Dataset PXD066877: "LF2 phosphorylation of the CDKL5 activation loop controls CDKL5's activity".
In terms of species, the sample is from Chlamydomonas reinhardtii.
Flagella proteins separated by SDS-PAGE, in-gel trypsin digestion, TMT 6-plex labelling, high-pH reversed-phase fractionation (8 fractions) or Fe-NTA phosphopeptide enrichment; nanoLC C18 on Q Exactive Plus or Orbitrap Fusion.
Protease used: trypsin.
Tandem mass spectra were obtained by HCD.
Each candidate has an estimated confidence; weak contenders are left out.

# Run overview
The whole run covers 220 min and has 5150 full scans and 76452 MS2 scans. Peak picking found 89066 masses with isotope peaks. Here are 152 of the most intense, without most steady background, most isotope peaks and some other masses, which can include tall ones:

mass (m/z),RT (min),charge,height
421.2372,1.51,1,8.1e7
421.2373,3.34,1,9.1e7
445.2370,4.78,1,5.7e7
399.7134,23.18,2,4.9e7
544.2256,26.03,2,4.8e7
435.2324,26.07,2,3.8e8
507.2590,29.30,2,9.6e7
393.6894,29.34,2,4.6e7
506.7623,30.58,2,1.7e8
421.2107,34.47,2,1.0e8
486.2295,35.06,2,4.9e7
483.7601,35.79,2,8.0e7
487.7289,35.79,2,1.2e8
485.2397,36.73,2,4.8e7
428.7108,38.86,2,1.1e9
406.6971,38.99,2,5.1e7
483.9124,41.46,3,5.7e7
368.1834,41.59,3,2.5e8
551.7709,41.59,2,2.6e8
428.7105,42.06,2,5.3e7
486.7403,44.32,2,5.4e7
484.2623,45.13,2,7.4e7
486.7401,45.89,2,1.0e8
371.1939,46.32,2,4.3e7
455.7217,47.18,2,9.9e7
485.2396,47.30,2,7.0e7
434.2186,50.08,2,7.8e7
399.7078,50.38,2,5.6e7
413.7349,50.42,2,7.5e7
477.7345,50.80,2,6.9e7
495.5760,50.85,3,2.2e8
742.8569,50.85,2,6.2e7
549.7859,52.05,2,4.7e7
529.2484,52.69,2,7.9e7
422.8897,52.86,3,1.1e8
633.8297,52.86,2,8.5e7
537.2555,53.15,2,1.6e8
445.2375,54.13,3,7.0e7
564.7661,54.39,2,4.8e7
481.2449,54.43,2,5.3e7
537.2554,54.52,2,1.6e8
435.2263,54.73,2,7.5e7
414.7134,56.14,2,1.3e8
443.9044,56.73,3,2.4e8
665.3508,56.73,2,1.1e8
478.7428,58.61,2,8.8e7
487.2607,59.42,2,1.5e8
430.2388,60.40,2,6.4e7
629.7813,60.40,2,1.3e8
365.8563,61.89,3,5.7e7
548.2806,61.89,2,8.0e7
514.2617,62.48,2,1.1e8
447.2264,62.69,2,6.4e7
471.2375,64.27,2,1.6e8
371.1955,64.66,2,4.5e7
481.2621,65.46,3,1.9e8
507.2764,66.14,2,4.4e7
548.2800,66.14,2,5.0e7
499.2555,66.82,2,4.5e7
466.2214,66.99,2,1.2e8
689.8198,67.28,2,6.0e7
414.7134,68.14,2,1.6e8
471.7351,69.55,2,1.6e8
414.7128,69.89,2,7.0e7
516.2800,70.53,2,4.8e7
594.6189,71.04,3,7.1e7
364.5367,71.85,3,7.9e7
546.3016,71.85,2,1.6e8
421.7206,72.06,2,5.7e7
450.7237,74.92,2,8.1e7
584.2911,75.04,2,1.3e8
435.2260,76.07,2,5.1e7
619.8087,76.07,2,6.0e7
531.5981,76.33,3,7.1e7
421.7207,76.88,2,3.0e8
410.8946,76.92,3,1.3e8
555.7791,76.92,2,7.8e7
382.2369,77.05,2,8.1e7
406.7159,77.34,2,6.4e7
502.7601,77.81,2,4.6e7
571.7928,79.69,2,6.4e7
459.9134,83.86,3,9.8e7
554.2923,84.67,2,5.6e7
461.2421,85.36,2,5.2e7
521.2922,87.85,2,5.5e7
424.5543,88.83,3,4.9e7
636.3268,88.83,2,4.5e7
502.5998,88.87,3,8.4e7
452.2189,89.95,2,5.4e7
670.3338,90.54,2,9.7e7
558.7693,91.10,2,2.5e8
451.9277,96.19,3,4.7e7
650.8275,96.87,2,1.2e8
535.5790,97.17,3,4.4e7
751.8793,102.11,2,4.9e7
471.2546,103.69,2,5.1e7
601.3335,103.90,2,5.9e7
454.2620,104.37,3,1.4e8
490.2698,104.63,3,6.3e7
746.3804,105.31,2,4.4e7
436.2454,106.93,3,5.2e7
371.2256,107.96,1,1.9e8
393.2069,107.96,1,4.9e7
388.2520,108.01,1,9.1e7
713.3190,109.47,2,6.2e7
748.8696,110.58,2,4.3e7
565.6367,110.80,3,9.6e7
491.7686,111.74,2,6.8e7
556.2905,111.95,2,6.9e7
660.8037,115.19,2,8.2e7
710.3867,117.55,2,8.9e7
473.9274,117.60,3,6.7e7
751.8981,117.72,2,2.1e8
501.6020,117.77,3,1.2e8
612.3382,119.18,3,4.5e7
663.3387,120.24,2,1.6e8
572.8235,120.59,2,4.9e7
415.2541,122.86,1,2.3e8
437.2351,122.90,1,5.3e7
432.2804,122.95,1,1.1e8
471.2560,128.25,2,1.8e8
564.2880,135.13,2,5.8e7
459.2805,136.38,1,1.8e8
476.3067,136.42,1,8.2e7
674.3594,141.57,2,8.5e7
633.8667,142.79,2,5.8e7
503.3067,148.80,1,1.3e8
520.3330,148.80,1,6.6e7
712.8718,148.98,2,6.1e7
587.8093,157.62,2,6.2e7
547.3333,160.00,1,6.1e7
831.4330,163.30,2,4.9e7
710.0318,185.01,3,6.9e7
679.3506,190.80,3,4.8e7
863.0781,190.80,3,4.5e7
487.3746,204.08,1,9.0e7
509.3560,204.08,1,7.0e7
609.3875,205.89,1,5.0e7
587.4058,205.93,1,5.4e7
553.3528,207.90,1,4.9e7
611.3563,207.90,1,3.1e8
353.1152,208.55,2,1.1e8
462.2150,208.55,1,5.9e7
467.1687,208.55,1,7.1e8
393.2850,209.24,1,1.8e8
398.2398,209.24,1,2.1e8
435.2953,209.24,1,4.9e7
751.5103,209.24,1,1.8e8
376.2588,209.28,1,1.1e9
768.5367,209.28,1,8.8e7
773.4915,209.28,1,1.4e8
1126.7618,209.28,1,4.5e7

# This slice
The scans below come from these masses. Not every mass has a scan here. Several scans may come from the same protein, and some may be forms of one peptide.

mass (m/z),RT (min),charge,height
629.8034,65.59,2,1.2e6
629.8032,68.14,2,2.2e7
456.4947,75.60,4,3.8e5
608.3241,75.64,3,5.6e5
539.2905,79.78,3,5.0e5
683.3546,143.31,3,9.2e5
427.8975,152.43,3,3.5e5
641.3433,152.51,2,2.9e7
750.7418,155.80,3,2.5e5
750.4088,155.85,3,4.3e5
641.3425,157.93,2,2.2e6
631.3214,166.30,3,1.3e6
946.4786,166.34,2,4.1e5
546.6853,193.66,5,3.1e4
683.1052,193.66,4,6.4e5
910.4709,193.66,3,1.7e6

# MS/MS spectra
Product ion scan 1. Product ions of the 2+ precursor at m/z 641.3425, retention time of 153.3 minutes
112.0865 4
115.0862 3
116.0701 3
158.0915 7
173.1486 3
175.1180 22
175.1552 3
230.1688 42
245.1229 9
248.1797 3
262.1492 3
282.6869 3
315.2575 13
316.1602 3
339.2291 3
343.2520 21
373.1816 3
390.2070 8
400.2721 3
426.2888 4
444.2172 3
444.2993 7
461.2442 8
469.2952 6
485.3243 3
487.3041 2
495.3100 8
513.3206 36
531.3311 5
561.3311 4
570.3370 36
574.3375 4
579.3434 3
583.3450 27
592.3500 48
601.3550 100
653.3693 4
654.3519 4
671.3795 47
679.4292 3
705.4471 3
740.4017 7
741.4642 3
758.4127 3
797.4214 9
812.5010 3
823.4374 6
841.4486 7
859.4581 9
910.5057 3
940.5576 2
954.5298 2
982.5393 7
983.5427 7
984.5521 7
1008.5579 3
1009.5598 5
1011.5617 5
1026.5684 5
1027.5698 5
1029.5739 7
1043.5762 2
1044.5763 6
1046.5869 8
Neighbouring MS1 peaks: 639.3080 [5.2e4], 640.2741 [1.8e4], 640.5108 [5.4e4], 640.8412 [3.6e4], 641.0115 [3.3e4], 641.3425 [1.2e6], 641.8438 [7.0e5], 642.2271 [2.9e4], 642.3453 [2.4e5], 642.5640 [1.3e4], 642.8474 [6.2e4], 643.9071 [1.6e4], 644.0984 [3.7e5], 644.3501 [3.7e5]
Assignment: [+229.1629]-LTS[+79.9663]PLAGASR
Estimated probability: 0.98
Peak assignments: 175.1180 is y1; 262.1492 is y2; 390.2070 is y4; 461.2442 is y5; 671.3795 is y7; 343.2520 is b1; 444.2993 is b2; 158.0915 is y1-17; 245.1229 is y2-17; 316.1602 is y3-17; 373.1816 is y4-17; 444.2172 is y5-17; 653.3693 is y7-18; 654.3519 is y7-17; 740.4017 is y8-98; 841.4486 is y9-98; 426.2888 is b2-18; 513.3206 is b3-98; 315.2575 is a1; 592.3500 is precursor-98^2+; 112.0865 is imm. R-17; 230.1688 is tag ion

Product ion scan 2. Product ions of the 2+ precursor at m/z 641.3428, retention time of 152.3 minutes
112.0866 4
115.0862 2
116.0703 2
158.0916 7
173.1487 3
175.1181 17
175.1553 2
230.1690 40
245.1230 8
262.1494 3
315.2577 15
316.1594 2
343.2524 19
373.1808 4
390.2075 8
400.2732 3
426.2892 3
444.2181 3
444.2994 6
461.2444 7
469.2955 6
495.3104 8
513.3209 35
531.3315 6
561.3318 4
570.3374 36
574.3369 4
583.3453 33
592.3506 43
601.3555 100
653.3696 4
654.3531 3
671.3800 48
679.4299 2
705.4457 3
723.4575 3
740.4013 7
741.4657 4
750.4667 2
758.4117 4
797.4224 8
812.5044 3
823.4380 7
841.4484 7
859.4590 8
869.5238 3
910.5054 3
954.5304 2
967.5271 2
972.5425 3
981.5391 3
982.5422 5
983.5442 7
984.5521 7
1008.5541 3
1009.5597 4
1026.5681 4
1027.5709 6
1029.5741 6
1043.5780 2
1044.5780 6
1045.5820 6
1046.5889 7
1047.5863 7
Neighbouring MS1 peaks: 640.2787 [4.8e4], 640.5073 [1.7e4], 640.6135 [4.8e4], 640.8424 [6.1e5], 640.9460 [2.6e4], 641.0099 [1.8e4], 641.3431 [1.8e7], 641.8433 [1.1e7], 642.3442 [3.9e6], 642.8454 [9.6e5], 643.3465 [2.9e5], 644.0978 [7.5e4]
The same precursor as scan 1. Shared peaks include scan 1's b1, b2, y1, y2, y4, y5 and y7.
Assignment: [+229.1629]-LTS[+79.9663]PLAGASR
Estimated probability: 0.98
Peak assignments: 175.1181 is y1; 262.1494 is y2; 390.2075 is y4; 461.2444 is y5; 671.3800 is y7; 343.2524 is b1; 444.2994 is b2; 158.0916 is y1-17; 245.1230 is y2-17; 316.1594 is y3-17; 373.1808 is y4-17; 444.2181 is y5-17; 653.3696 is y7-18; 654.3531 is y7-17; 740.4013 is y8-98; 841.4484 is y9-98; 426.2892 is b2-18; 513.3209 is b3-98; 723.4575 is b5-98; 315.2577 is a1; 592.3506 is precursor-98^2+; 112.0866 is imm. R-17; 230.1690 is tag ion

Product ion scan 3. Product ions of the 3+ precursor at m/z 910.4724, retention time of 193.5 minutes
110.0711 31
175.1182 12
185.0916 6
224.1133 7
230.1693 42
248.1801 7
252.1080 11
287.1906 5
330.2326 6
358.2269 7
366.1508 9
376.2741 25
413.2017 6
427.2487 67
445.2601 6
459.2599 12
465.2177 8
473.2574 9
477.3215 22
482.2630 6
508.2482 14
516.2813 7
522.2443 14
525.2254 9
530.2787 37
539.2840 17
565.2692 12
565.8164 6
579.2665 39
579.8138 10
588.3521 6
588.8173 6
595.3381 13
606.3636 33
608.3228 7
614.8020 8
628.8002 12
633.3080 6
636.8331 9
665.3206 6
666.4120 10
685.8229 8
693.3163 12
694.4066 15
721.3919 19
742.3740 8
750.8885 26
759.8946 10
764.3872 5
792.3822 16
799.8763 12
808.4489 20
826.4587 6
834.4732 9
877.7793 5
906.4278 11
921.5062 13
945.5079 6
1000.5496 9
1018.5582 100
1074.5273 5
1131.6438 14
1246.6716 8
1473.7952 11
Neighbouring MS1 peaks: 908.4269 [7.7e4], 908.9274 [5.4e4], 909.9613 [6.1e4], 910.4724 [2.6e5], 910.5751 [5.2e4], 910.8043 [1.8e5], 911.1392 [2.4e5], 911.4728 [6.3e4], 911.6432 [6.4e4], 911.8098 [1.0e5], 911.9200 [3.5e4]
Assignment: [+229.1629]-GAS[+79.9663]PAVGGHNVGGLDIPSLDETK[+229.1629]
Estimated probability: 0.99
Peak assignments: 376.2741 is y1; 477.3215 is y2; 606.3636 is y3; 721.3919 is y4; 834.4732 is y5; 921.5062 is y6; 1018.5582 is y7; 1131.6438 is y8; 1246.6716 is y9; 1473.7952 is y12; 287.1906 is b1; 358.2269 is b2; 525.2254 is b3; 693.3163 is b5; 792.3822 is b6; 906.4278 is b8; 522.2443 is b9^2+; 579.2665 is b10^2+; 628.8002 is b11^2+; 685.8229 is b13^2+; 799.8763 is b15^2+; 588.3521 is y3-18; 1000.5496 is y7-18; 427.2487 is b3-98; 595.3381 is b5-98; 694.4066 is b6-98; 808.4489 is b8-98; 945.5079 is b9-98; 473.2574 is b9-98^2+; 530.2787 is b10-98^2+; 579.8138 is b11-98^2+; 608.3228 is b12-98^2+; 636.8331 is b13-98^2+; 750.8885 is b15-98^2+; 330.2326 is a2; 665.3206 is a5; 764.3872 is a6; 185.0916 is int(PS); 224.1133 is int(HN-28); 252.1080 is int(HN); 366.1508 is int(GGHN); 413.2017 is int(DIPS); 110.0711 is imm. H; 230.1693 is tag ion

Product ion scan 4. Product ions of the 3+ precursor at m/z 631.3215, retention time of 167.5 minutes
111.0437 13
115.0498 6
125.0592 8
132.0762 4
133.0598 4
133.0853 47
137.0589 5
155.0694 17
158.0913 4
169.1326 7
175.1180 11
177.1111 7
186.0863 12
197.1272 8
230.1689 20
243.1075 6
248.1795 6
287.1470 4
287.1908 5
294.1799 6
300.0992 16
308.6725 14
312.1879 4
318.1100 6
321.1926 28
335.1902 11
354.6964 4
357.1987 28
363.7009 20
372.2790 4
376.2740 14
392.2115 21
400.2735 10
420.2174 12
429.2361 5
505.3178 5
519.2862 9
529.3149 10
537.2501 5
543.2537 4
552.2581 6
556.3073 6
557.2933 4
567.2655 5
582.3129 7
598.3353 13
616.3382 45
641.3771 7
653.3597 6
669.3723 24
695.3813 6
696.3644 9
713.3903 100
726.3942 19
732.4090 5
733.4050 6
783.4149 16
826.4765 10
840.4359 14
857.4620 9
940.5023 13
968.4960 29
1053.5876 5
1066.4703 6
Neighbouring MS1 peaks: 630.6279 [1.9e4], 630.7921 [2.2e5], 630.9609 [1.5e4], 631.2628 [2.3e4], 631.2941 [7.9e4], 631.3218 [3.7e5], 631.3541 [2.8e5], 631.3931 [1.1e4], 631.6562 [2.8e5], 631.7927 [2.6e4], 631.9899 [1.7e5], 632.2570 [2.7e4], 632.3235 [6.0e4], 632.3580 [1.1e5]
Assignment: [+229.1629]-GLES[+79.9663]AGGGQLPPVTSGR
Estimated probability: 0.99
Peak assignments: 175.1180 is y1; 420.2174 is y4; 519.2862 is y5; 616.3382 is y6; 308.6725 is y6^2+; 713.3903 is y7; 357.1987 is y7^2+; 826.4765 is y8; 287.1908 is b1; 400.2735 is b2; 529.3149 is b3; 1066.4703 is b9; 158.0913 is y1-17; 695.3813 is y7-18; 696.3644 is y7-17; 598.3353 is b4-98; 669.3723 is b5-98; 726.3942 is b6-98; 783.4149 is b7-98; 840.4359 is b8-98; 968.4960 is b9-98; 372.2790 is a2; 115.0498 is int(GG); 169.1326 is int(PV-28); 186.0863 is int(GQ); 197.1272 is int(PV); 243.1075 is int(GGQ); 294.1799 is int(PPV); 230.1689 is tag ion

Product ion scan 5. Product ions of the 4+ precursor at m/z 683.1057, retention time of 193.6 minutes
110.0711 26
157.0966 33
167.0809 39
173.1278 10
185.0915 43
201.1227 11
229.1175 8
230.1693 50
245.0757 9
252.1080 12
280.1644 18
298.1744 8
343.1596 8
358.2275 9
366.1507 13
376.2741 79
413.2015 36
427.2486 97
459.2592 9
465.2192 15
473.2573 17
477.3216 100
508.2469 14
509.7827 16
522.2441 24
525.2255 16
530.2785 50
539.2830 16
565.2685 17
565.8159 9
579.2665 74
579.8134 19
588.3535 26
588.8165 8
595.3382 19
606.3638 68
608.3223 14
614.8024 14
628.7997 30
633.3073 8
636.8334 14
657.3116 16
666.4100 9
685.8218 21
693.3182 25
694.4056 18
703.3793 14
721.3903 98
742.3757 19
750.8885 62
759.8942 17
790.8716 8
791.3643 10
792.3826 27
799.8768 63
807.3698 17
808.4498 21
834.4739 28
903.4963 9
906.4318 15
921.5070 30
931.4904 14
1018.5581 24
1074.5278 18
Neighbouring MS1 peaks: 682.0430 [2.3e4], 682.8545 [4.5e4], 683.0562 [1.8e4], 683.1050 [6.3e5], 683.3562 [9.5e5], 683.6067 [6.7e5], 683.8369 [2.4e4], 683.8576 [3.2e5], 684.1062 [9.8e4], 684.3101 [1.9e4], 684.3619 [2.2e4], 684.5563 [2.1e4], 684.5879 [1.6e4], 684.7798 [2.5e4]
Same neutral mass as scan 3, at another charge and at about the same time. The peaks in common include scan 3's b15^2+, y1, y2, y3, y4, y5, y6 and y7.
Assignment: [+229.1629]-GAS[+79.9663]PAVGGHNVGGLDIPSLDETK[+229.1629]
Estimated probability: 0.99
Peak assignments: 376.2741 is y1; 477.3216 is y2; 606.3638 is y3; 721.3903 is y4; 834.4739 is y5; 921.5070 is y6; 1018.5581 is y7; 509.7827 is y7^2+; 703.3793 is y19^3+; 358.2275 is b2; 525.2255 is b3; 693.3182 is b5; 792.3826 is b6; 906.4318 is b8; 522.2441 is b9^2+; 579.2665 is b10^2+; 628.7997 is b11^2+; 657.3116 is b12^2+; 685.8218 is b13^2+; 799.8768 is b15^2+; 588.3535 is y3-18; 903.4963 is y6-18; 427.2486 is b3-98; 595.3382 is b5-98; 694.4056 is b6-98; 808.4498 is b8-98; 473.2573 is b9-98^2+; 530.2785 is b10-98^2+; 579.8134 is b11-98^2+; 608.3223 is b12-98^2+; 636.8334 is b13-98^2+; 750.8885 is b15-98^2+; 790.8716 is b15-18^2+; 791.3643 is b15-17^2+; 157.0966 is int(VG); 167.0809 is int(PS-18); 173.1278 is int(SL-28); 185.0915 is int(PS); 201.1227 is int(SL); 229.1175 is int(LD); 245.0757 is int(DE); 252.1080 is int(HN); 280.1644 is int(IPS-18); 298.1744 is int(IPS); 343.1596 is int(GGLD); 366.1507 is int(GGHN); 413.2015 is int(DIPS); 110.0711 is imm. H; 230.1693 is tag ion

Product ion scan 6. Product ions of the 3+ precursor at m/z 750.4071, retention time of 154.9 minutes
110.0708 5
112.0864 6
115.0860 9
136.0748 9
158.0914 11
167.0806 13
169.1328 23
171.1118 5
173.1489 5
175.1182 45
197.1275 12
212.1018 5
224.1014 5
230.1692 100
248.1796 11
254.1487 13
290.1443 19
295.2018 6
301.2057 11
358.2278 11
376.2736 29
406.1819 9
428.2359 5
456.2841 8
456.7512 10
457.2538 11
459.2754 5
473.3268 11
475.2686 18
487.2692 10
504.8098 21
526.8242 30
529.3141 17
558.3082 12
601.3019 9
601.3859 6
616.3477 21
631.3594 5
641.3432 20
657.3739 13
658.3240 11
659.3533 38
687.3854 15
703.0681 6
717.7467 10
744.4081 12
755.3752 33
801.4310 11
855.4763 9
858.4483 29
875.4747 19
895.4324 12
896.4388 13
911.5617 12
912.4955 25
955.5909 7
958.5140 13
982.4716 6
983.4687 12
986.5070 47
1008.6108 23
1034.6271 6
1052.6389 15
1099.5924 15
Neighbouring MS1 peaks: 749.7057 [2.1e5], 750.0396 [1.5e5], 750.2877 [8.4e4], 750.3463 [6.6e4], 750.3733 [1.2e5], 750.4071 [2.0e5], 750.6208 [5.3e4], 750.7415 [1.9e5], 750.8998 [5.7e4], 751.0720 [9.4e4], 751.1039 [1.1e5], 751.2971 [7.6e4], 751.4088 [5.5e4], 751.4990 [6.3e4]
Assignment: [+229.1629]-GLESAGGGQLPPVTS[+79.9663]GRK[+229.1629]
Estimated probability: 0.65
Next best: [+229.1629]-GLESAGGGQLPPVT[+79.9663]SGRK[+229.1629] (0.30)
The fragments leave the site open.
Peak assignments (first sequence): 376.2736 is y1; 295.2018 is y3^2+; 529.3141 is b3; 616.3477 is b4; 687.3854 is b5; 744.4081 is b6; 801.4310 is b7; 858.4483 is b8; 986.5070 is b9; 1099.5924 is b10; 955.5909 is y7-98; 1052.6389 is y8-98; 526.8242 is y8-98^2+; 958.5140 is a9; 717.7467 is precursor-98^3+; 112.0864 is imm. R-17; 230.1692 is tag ion

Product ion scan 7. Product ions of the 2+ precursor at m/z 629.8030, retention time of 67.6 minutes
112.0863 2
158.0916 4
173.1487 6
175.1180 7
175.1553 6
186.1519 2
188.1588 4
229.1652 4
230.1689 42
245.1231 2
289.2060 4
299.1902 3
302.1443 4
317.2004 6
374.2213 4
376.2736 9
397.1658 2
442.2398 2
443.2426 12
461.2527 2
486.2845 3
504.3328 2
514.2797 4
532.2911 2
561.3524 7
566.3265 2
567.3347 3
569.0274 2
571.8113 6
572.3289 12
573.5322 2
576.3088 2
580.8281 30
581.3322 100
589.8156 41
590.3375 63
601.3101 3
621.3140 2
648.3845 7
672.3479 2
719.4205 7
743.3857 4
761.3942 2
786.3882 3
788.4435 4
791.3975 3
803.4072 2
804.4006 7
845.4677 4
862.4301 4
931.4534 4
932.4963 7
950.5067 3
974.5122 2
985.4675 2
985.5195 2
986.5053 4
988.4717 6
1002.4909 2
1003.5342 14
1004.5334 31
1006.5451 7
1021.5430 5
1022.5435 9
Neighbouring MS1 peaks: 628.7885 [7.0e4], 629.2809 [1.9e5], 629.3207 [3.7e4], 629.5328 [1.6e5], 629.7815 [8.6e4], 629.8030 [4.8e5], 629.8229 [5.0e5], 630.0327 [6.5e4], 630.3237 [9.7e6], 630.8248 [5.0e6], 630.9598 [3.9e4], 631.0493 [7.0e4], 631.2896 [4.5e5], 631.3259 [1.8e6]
Assignment: [+229.1629]-S[+79.9663]ASQSAVGSR
Estimated probability: 0.90
Peak assignments: 175.1180 is y1; 576.3088 is y6; 791.3975 is y8; 862.4301 is y9; 397.1658 is b1; 158.0916 is y1-17; 245.1231 is y2-17; 302.1443 is y3-17; 672.3479 is b5-98; 743.3857 is b6-98; 986.5053 is b9-98; 112.0863 is imm. R-17; 230.1689 is tag ion

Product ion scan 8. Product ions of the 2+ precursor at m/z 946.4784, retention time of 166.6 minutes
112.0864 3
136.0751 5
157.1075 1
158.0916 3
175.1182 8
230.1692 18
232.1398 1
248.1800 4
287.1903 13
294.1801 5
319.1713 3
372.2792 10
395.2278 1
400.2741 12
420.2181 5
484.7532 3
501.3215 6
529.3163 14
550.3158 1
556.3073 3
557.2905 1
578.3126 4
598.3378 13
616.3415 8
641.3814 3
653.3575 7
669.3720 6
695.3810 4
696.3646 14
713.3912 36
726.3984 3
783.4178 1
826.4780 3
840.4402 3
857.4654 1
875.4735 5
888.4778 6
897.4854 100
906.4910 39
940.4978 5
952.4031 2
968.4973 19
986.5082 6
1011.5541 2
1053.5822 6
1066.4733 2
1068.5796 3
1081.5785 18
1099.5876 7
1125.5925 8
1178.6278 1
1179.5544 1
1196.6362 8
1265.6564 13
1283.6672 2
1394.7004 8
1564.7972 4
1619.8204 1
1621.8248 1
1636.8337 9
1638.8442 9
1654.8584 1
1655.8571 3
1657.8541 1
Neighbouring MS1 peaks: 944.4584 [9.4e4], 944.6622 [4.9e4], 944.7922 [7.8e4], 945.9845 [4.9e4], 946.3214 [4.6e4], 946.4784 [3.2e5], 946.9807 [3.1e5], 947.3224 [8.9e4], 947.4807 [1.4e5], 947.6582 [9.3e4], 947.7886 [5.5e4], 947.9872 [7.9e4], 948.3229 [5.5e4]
The same neutral mass as scan 4, at another charge. The peaks in common include that scan's b2, b3, b9, y1, y4, y6, y7 and y8.
Assignment: [+229.1629]-GLES[+79.9663]AGGGQLPPVTSGR
Estimated probability: 0.99
Peak assignments: 175.1182 is y1; 232.1398 is y2; 319.1713 is y3; 420.2181 is y4; 616.3415 is y6; 713.3912 is y7; 826.4780 is y8; 1011.5541 is y10; 1068.5796 is y11; 1125.5925 is y12; 1196.6362 is y13; 287.1903 is b1; 400.2741 is b2; 529.3163 is b3; 1066.4733 is b9; 1179.5544 is b10; 157.1075 is y1-18; 158.0916 is y1-17; 695.3810 is y7-18; 696.3646 is y7-17; 1265.6564 is y14-98; 1394.7004 is y15-98; 598.3378 is b4-98; 669.3720 is b5-98; 726.3984 is b6-98; 783.4178 is b7-98; 840.4402 is b8-98; 968.4973 is b9-98; 1081.5785 is b10-98; 1178.6278 is b11-98; 372.2792 is a2; 501.3215 is a3; 897.4854 is precursor-98^2+; 294.1801 is int(PPV); 395.2278 is int(PPVT); 112.0864 is imm. R-17; 230.1692 is tag ion

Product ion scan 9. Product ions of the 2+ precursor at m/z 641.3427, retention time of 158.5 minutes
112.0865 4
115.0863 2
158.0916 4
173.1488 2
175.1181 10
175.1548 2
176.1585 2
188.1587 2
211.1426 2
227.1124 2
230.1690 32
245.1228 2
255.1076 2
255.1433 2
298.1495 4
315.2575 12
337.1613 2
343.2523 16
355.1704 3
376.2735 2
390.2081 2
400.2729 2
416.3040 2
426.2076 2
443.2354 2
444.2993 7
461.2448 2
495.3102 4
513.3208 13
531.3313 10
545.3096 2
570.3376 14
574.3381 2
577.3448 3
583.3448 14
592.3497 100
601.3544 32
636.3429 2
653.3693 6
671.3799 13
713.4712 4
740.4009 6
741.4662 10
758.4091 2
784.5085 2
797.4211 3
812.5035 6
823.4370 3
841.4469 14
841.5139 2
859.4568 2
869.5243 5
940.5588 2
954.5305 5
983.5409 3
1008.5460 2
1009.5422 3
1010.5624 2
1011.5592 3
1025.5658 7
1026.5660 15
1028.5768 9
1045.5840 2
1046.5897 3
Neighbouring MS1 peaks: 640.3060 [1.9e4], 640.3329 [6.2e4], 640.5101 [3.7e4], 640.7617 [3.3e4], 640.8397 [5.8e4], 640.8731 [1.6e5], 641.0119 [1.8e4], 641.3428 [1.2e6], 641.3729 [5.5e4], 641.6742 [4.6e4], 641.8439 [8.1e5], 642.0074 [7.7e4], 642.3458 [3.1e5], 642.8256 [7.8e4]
Same precursor as scan 2, but 6 min later. A modification may sit on another residue here, which would move the fragments between the two sites. Shared peaks include that scan's b1, b2 and y1.
Assignment: [+229.1629]-LTSPLAGAS[+79.9663]R
Estimated probability: 0.70
Next best: [+229.1629]-LTS[+79.9663]PLAGASR (0.25)
The fragments leave the site open.
Peak assignments (first sequence): 175.1181 is y1; 343.2523 is b1; 444.2993 is b2; 531.3313 is b3; 741.4662 is b5; 812.5035 is b6; 869.5243 is b7; 940.5588 is b8; 158.0916 is y1-17; 443.2354 is y5-98; 653.3693 is y7-98; 740.4009 is y8-98; 841.4469 is y9-98; 513.3208 is b3-18; 315.2575 is a1; 416.3040 is a2; 713.4712 is a5; 784.5085 is a6; 592.3497 is precursor-98^2+; 211.1426 is int(PL); 112.0865 is imm. R-17; 230.1690 is tag ion

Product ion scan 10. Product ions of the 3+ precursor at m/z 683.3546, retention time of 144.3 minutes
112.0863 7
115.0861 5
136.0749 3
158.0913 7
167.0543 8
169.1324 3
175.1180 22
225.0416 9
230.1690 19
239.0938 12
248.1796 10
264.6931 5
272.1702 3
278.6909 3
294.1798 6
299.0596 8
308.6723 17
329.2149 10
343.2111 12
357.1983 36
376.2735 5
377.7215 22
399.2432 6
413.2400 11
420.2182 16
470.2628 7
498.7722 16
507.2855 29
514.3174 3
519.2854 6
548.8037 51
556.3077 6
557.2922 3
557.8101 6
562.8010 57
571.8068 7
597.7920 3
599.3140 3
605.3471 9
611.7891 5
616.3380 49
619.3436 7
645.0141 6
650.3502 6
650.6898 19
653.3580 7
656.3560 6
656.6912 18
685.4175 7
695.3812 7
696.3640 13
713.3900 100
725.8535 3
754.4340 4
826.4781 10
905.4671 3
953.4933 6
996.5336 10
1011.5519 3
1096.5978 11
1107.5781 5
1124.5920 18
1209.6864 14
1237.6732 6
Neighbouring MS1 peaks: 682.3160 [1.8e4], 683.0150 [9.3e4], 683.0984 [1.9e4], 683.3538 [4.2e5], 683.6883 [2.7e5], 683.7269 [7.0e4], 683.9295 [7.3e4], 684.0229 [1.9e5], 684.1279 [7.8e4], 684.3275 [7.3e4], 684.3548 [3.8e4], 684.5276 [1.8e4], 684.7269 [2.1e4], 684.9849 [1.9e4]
Against scan 4, this peptide measures about 156.10 Da heavier. The peaks in common include that scan's y1, y4, y5, y6, y6^2+, y7, y7^2+ and y8. Moved by the same mass: scan 4's b3 to 685.4175 (b4 here).
Assignment: [+229.1629]-RGLES[+79.9663]AGGGQLPPVTSGR
Estimated probability: 0.99
Peak assignments: 175.1180 is y1; 420.2182 is y4; 519.2854 is y5; 616.3380 is y6; 308.6723 is y6^2+; 713.3900 is y7; 357.1983 is y7^2+; 826.4781 is y8; 1011.5519 is y10; 278.6909 is b3^2+; 685.4175 is b4; 343.2111 is b4^2+; 611.7891 is b10^2+; 158.0913 is y1-17; 599.3140 is y6-17; 695.3812 is y7-18; 696.3640 is y7-17; 1107.5781 is y12-18; 754.4340 is b5-98; 377.7215 is b5-98^2+; 413.2400 is b6-98^2+; 470.2628 is b8-98^2+; 996.5336 is b9-98; 498.7722 is b9-98^2+; 1124.5920 is b10-98; 562.8010 is b10-98^2+; 1237.6732 is b11-98; 619.3436 is b11-98^2+; 650.6898 is precursor-98^3+; 294.1798 is int(PPV); 112.0863 is imm. R-17; 230.1690 is tag ion

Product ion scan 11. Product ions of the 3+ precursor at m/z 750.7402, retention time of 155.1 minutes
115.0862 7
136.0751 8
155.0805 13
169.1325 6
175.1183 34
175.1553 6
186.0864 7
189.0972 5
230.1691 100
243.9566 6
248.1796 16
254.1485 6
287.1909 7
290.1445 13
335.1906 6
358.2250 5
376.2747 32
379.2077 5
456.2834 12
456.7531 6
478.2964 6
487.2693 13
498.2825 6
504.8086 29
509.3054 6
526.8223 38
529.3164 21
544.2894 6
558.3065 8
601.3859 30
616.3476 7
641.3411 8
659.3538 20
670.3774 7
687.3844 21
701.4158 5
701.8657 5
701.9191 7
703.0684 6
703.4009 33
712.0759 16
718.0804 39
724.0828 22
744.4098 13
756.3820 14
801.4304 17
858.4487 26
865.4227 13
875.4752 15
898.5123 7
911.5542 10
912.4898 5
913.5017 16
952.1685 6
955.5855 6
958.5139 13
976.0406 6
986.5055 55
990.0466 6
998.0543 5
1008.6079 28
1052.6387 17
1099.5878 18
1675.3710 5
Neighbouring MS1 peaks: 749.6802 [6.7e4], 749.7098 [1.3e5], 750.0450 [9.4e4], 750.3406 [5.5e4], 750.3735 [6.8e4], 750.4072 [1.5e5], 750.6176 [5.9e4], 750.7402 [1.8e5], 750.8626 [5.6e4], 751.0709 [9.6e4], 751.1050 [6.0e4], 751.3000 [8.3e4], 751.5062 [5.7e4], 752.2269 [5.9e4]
Assignment: [+229.1629]-GLESAGGGQLPPVTS[+79.9663]GRK[+229.1629] selected as M+1
Estimated probability: 0.75
Next best: [+229.1629]-GLESAGGGQLPPVT[+79.9663]SGRK[+229.1629] selected as M+1 (0.20)
The fragments leave the site open.
Peak assignments (first sequence): 376.2747 is y1; 287.1909 is b1; 529.3164 is b3; 616.3476 is b4; 687.3844 is b5; 744.4098 is b6; 801.4304 is b7; 858.4487 is b8; 986.5055 is b9; 1099.5878 is b10; 955.5855 is y7-98; 478.2964 is y7-98^2+; 1052.6387 is y8-98; 526.8223 is y8-98^2+; 958.5139 is a9; 186.0864 is int(AGG); 230.1691 is tag ion

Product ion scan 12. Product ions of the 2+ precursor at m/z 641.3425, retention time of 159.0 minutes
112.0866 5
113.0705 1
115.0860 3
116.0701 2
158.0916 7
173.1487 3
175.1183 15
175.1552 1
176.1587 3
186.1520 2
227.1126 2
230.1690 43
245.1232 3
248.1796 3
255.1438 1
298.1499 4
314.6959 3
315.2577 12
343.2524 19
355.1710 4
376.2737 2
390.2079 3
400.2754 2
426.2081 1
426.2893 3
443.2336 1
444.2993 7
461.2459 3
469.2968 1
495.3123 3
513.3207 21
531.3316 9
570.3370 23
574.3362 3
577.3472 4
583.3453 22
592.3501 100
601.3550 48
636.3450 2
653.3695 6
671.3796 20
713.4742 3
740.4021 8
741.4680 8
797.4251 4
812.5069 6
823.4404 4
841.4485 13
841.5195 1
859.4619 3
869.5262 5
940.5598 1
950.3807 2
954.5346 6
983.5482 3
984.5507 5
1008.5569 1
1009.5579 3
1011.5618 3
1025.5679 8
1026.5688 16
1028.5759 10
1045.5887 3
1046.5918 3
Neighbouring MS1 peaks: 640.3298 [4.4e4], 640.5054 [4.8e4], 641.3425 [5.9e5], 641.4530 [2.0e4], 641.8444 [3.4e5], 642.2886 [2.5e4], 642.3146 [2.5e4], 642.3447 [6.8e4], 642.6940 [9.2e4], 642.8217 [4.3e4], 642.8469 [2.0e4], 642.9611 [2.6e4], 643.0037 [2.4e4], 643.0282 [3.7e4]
Same precursor as scan 1, but 6 min later. A modification may sit on another residue here, which would move the fragments between the two sites. The peaks in common include that scan's b1, b2 and y1.
Assignment: [+229.1629]-LTSPLAGAS[+79.9663]R
Estimated probability: 0.75
Next best: [+229.1629]-LTS[+79.9663]PLAGASR (0.25)
The fragments leave the site open.
Peak assignments (first sequence): 175.1183 is y1; 343.2524 is b1; 444.2993 is b2; 531.3316 is b3; 741.4680 is b5; 812.5069 is b6; 869.5262 is b7; 940.5598 is b8; 158.0916 is y1-17; 443.2336 is y5-98; 653.3695 is y7-98; 740.4021 is y8-98; 841.4485 is y9-98; 426.2893 is b2-18; 513.3207 is b3-18; 315.2577 is a1; 713.4742 is a5; 592.3501 is precursor-98^2+; 112.0866 is imm. R-17; 230.1690 is tag ion

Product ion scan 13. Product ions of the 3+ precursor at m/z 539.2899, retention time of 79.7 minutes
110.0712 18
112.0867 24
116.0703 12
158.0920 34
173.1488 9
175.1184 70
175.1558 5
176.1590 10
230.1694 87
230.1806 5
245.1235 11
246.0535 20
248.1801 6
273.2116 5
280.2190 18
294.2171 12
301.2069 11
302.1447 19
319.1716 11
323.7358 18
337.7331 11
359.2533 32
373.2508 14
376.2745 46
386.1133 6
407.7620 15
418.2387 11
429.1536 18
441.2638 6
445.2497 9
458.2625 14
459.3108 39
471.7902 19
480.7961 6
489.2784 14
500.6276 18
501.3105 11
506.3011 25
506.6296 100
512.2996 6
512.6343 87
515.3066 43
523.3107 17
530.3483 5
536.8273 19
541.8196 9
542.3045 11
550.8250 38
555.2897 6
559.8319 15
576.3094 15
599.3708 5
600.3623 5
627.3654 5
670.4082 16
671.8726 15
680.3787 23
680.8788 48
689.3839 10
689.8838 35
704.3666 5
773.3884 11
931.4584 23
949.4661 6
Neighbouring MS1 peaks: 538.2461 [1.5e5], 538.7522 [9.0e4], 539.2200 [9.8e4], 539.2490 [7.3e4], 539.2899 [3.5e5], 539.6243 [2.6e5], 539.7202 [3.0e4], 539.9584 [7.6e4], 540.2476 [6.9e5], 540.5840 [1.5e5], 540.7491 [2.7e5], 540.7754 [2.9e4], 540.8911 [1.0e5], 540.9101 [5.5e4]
Assignment: [+229.1629]-K[+229.1629]SAS[+79.9663]QSAVGSR
Estimated probability: 0.99
Peak assignments: 175.1184 is y1; 319.1716 is y3; 418.2387 is y4; 489.2784 is y5; 576.3094 is y6; 704.3666 is y7; 294.2171 is b1^2+; 337.7331 is b2^2+; 373.2508 is b3^2+; 158.0920 is y1-17; 245.1235 is y2-17; 302.1447 is y3-17; 773.3884 is y8-98; 931.4584 is y10-98; 407.7620 is b4-98^2+; 471.7902 is b5-98^2+; 515.3066 is b6-98^2+; 555.2897 is b6-18^2+; 550.8250 is b7-98^2+; 600.3623 is b8-98^2+; 506.6296 is precursor-98^3+; 112.0867 is imm. R-17; 230.1694 is tag ion

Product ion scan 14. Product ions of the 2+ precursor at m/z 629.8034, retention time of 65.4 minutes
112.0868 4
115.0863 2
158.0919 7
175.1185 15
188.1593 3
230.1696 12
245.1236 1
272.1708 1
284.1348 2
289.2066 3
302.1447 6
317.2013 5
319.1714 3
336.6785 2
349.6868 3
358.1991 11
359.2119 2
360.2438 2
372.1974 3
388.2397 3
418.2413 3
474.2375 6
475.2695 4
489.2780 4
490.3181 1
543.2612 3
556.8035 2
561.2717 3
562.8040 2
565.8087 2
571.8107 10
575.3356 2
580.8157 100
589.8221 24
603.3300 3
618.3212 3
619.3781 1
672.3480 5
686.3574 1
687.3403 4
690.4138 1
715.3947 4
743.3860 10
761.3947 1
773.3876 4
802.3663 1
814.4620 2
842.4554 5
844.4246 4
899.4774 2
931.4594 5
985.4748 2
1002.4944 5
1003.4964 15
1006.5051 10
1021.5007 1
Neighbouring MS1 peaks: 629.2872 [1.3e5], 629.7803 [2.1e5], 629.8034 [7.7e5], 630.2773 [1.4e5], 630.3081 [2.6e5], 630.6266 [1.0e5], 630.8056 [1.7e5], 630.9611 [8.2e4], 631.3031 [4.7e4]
Against scan 13, this peptide measures about 357.26 Da lighter. Shared peaks include scan 13's y1, y3, y4 and y5.
Assignment: [+229.1629]-SASQS[+79.9663]AVGSR
Estimated probability: 0.99
Peak assignments: 175.1185 is y1; 319.1714 is y3; 418.2413 is y4; 489.2780 is y5; 317.2013 is b1; 388.2397 is b2; 475.2695 is b3; 603.3300 is b4; 158.0919 is y1-17; 245.1236 is y2-17; 302.1447 is y3-17; 686.3574 is y7-98; 773.3876 is y8-98; 844.4246 is y9-98; 672.3480 is b5-98; 743.3860 is b6-98; 842.4554 is b7-98; 899.4774 is b8-98; 289.2066 is a1; 360.2438 is a2; 575.3356 is a4; 580.8157 is precursor-98^2+; 112.0868 is imm. R-17; 230.1696 is tag ion

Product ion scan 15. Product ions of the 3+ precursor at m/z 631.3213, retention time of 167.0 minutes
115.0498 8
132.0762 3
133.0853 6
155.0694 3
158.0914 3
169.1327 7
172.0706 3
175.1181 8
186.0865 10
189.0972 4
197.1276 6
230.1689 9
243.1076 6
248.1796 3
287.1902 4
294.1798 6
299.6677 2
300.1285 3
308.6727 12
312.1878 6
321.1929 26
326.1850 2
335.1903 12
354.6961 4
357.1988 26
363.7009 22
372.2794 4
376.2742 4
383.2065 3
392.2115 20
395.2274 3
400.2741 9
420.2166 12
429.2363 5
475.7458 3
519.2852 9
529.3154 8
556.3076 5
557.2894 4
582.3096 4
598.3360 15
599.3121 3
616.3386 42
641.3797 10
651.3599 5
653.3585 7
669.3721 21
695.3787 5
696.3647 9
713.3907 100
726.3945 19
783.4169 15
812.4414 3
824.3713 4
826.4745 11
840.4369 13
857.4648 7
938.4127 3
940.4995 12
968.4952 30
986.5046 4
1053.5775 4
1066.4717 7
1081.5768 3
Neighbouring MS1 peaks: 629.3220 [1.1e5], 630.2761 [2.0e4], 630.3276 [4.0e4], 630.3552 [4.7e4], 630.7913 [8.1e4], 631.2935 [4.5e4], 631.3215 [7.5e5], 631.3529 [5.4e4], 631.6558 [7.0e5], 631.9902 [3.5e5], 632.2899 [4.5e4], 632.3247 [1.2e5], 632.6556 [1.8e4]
Same neutral mass as scan 8, in a different charge state and at about the same time. Recurring here: that scan's b2, b3, b9, y1, y4, y6, y7 and y8.
Assignment: [+229.1629]-GLES[+79.9663]AGGGQLPPVTSGR
Estimated probability: 0.99
Peak assignments: 175.1181 is y1; 420.2166 is y4; 519.2852 is y5; 616.3386 is y6; 308.6727 is y6^2+; 713.3907 is y7; 357.1988 is y7^2+; 826.4745 is y8; 287.1902 is b1; 400.2741 is b2; 529.3154 is b3; 824.3713 is b6; 938.4127 is b8; 1066.4717 is b9; 158.0914 is y1-17; 599.3121 is y6-17; 299.6677 is y6-18^2+; 695.3787 is y7-18; 696.3647 is y7-17; 598.3360 is b4-98; 669.3721 is b5-98; 726.3945 is b6-98; 783.4169 is b7-98; 840.4369 is b8-98; 968.4952 is b9-98; 1081.5768 is b10-98; 372.2794 is a2; 115.0498 is int(GG); 169.1327 is int(PV-28); 172.0706 is int(GGG); 186.0865 is int(GQ); 197.1276 is int(PV); 243.1076 is int(GGQ); 294.1798 is int(PPV); 300.1285 is int(GGGQ); 395.2274 is int(PPVT); 230.1689 is tag ion

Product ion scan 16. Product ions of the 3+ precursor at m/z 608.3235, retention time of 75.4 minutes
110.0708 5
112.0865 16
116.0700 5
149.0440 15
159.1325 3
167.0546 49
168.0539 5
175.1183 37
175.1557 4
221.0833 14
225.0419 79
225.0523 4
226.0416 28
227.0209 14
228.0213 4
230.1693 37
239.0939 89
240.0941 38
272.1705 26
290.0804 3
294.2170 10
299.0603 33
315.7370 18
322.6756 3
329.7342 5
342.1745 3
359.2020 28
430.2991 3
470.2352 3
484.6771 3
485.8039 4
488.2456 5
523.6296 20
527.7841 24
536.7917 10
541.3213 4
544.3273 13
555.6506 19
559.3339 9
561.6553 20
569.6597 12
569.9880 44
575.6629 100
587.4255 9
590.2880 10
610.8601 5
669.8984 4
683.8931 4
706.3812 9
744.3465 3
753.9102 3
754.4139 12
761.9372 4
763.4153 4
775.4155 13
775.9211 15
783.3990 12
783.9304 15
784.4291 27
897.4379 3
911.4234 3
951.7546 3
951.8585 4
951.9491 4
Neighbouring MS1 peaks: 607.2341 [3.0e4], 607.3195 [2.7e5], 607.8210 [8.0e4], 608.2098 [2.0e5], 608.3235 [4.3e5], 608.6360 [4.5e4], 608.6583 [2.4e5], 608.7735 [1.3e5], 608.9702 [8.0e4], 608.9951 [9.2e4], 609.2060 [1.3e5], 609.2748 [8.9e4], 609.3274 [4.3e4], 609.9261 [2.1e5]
Assignment: [+229.1629]-K[+229.1629]APS[+79.9663]GAEREPSR
Estimated probability: 0.99
Peak assignments: 175.1183 is y1; 359.2020 is y3; 488.2456 is y4; 322.6756 is y5^2+; 587.4255 is b1; 294.2170 is b1^2+; 329.7342 is b2^2+; 342.1745 is y3-17; 470.2352 is y4-18; 541.3213 is b7-98^2+; 683.8931 is b9-98^2+; 575.6629 is precursor-98^3+; 112.0865 is imm. R-17; 230.1693 is tag ion

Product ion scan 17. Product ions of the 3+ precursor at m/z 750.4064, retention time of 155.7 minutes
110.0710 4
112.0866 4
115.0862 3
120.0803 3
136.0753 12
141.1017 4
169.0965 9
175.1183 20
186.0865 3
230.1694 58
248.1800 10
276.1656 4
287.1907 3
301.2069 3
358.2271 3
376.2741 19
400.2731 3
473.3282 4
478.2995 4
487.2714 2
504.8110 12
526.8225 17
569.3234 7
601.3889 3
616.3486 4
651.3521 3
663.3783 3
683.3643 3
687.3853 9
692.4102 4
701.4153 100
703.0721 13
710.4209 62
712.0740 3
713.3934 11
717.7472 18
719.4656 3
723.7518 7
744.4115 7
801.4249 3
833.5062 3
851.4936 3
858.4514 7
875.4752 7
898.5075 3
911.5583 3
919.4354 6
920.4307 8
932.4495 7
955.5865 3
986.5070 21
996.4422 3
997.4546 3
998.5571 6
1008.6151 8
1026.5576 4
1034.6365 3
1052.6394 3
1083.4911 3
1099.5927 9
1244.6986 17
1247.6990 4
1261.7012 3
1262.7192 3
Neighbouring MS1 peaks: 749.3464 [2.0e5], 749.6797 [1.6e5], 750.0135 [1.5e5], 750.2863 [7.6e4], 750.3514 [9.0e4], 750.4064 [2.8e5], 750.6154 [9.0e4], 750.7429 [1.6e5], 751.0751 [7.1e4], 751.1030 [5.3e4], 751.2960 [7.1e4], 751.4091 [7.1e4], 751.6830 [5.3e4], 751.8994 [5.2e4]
Assignment: [+229.1629]-GLESAGGGQLPPVTS[+79.9663]GRK[+229.1629]
Estimated probability: 0.60
Next best: [+229.1629]-GLESAGGGQLPPVT[+79.9663]SGRK[+229.1629] (0.40)
The fragments leave the site open.
Peak assignments (first sequence): 376.2741 is y1; 287.1907 is b1; 400.2731 is b2; 616.3486 is b4; 687.3853 is b5; 744.4115 is b6; 801.4249 is b7; 858.4514 is b8; 986.5070 is b9; 1099.5927 is b10; 955.5865 is y7-98; 478.2995 is y7-98^2+; 1052.6394 is y8-98; 526.8225 is y8-98^2+; 717.7472 is precursor-98^3+; 186.0865 is int(AGG); 112.0866 is imm. R-17; 230.1694 is tag ion

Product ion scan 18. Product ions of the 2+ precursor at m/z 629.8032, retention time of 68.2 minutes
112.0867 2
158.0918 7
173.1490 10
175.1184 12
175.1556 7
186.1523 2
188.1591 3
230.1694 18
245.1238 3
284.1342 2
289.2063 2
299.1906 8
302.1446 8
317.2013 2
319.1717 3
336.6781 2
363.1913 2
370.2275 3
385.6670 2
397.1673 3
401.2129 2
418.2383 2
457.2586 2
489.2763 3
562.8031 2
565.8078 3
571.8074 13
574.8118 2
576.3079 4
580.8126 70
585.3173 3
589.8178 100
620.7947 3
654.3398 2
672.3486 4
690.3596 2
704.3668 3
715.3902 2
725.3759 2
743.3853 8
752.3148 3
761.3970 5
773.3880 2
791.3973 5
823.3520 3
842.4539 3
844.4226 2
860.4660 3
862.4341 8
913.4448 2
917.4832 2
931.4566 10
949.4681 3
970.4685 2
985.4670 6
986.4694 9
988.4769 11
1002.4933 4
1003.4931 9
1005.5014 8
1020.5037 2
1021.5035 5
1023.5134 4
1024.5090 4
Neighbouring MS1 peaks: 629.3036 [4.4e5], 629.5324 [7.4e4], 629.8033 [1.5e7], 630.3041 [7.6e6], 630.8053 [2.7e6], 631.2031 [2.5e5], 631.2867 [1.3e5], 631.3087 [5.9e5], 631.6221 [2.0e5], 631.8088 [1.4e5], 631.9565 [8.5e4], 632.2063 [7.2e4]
The same precursor as scan 7. The peaks in common include that scan's b1, y1, y6, y8 and y9.
Assignment: [+229.1629]-S[+79.9663]ASQSAVGSR
Estimated probability: 0.99
Peak assignments: 175.1184 is y1; 319.1717 is y3; 418.2383 is y4; 489.2763 is y5; 576.3079 is y6; 704.3668 is y7; 791.3973 is y8; 862.4341 is y9; 397.1673 is b1; 158.0918 is y1-17; 245.1238 is y2-17; 302.1446 is y3-17; 401.2129 is y4-17; 773.3880 is y8-18; 844.4226 is y9-18; 370.2275 is b2-98; 457.2586 is b3-98; 585.3173 is b4-98; 672.3486 is b5-98; 752.3148 is b5-18; 743.3853 is b6-98; 823.3520 is b6-18; 842.4539 is b7-98; 580.8126 is precursor-98^2+; 620.7947 is precursor-18^2+; 112.0867 is imm. R-17; 230.1694 is tag ion

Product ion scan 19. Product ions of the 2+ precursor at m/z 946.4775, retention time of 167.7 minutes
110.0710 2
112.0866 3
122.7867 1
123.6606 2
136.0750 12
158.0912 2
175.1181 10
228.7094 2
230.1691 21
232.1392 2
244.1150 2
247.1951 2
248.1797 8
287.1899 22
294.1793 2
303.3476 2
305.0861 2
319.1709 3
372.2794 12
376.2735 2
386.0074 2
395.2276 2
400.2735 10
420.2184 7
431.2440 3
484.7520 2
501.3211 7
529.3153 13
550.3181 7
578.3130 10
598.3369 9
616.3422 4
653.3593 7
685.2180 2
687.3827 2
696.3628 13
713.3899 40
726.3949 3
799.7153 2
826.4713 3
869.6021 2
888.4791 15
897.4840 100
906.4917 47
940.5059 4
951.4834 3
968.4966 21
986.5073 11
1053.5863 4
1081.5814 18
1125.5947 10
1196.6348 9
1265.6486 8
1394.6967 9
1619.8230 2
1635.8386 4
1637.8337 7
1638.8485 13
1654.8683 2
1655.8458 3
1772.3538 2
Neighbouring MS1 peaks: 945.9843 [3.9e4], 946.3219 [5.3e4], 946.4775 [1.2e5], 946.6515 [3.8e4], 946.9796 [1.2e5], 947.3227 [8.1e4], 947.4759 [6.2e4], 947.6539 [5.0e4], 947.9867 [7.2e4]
Same neutral mass as scan 15, in a different charge state. Recurring here: that scan's b1, b2, b3, y1, y4, y6, y7 and y8.
Assignment: [+229.1629]-GLES[+79.9663]AGGGQLPPVTSGR
Estimated probability: 0.99
Peak assignments: 175.1181 is y1; 232.1392 is y2; 319.1709 is y3; 420.2184 is y4; 616.3422 is y6; 713.3899 is y7; 826.4713 is y8; 1125.5947 is y12; 1196.6348 is y13; 287.1899 is b1; 400.2735 is b2; 529.3153 is b3; 158.0912 is y1-17; 696.3628 is y7-17; 1265.6486 is y14-98; 1394.6967 is y15-98; 598.3369 is b4-98; 726.3949 is b6-98; 968.4966 is b9-98; 1081.5814 is b10-98; 372.2794 is a2; 501.3211 is a3; 897.4840 is precursor-98^2+; 294.1793 is int(PPV); 395.2276 is int(PPVT); 112.0866 is imm. R-17; 230.1691 is tag ion

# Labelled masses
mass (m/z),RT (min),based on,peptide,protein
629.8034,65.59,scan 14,[+229.1629]-SASQS[+79.9663]AVGSR,PF6 protein (Q9ATK5)
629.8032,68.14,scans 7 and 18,[+229.1629]-S[+79.9663]ASQSAVGSR,PF6 protein (Q9ATK5)
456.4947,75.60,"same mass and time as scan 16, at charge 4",[+229.1629]-K[+229.1629]APS[+79.9663]GAEREPSR,Uncharacterized protein (A0A2K3D5L1)
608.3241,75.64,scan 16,[+229.1629]-K[+229.1629]APS[+79.9663]GAEREPSR,Uncharacterized protein (A0A2K3D5L1)
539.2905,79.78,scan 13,[+229.1629]-K[+229.1629]SAS[+79.9663]QSAVGSR,PF6 protein (Q9ATK5)
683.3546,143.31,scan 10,[+229.1629]-RGLES[+79.9663]AGGGQLPPVTSGR,PF6 protein (Q9ATK5)
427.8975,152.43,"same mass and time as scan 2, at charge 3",[+229.1629]-LTS[+79.9663]PLAGASR,PF6 protein (Q9ATK5)
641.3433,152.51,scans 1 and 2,[+229.1629]-LTS[+79.9663]PLAGASR,PF6 protein (Q9ATK5)
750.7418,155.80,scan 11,[+229.1629]-GLESAGGGQLPPVTS[+79.9663]GRK[+229.1629] selected as M+1 (site uncertain),PF6 protein (Q9ATK5)
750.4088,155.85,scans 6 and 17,[+229.1629]-GLESAGGGQLPPVTS[+79.9663]GRK[+229.1629] (site uncertain),PF6 protein (Q9ATK5)
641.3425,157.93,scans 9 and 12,[+229.1629]-LTSPLAGAS[+79.9663]R (site uncertain),PF6 protein (Q9ATK5)
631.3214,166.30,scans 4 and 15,[+229.1629]-GLES[+79.9663]AGGGQLPPVTSGR,PF6 protein (Q9ATK5)
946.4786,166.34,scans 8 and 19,[+229.1629]-GLES[+79.9663]AGGGQLPPVTSGR,PF6 protein (Q9ATK5)
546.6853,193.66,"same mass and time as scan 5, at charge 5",[+229.1629]-GAS[+79.9663]PAVGGHNVGGLDIPSLDETK[+229.1629],PF6 protein (Q9ATK5)
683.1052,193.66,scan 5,[+229.1629]-GAS[+79.9663]PAVGGHNVGGLDIPSLDETK[+229.1629],PF6 protein (Q9ATK5)
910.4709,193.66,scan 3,[+229.1629]-GAS[+79.9663]PAVGGHNVGGLDIPSLDETK[+229.1629],PF6 protein (Q9ATK5)

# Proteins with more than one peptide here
- Scans 1, 2, 3, 4, 5, 6, 7, 8, 9, 10, 11, 12, 13, 14, 15, 17, 18 and 19: 7 peptides of PF6 protein (CHLRE_10g434400v5, Q9ATK5). These scans cover residues 2215-2276 of its 2301 residues.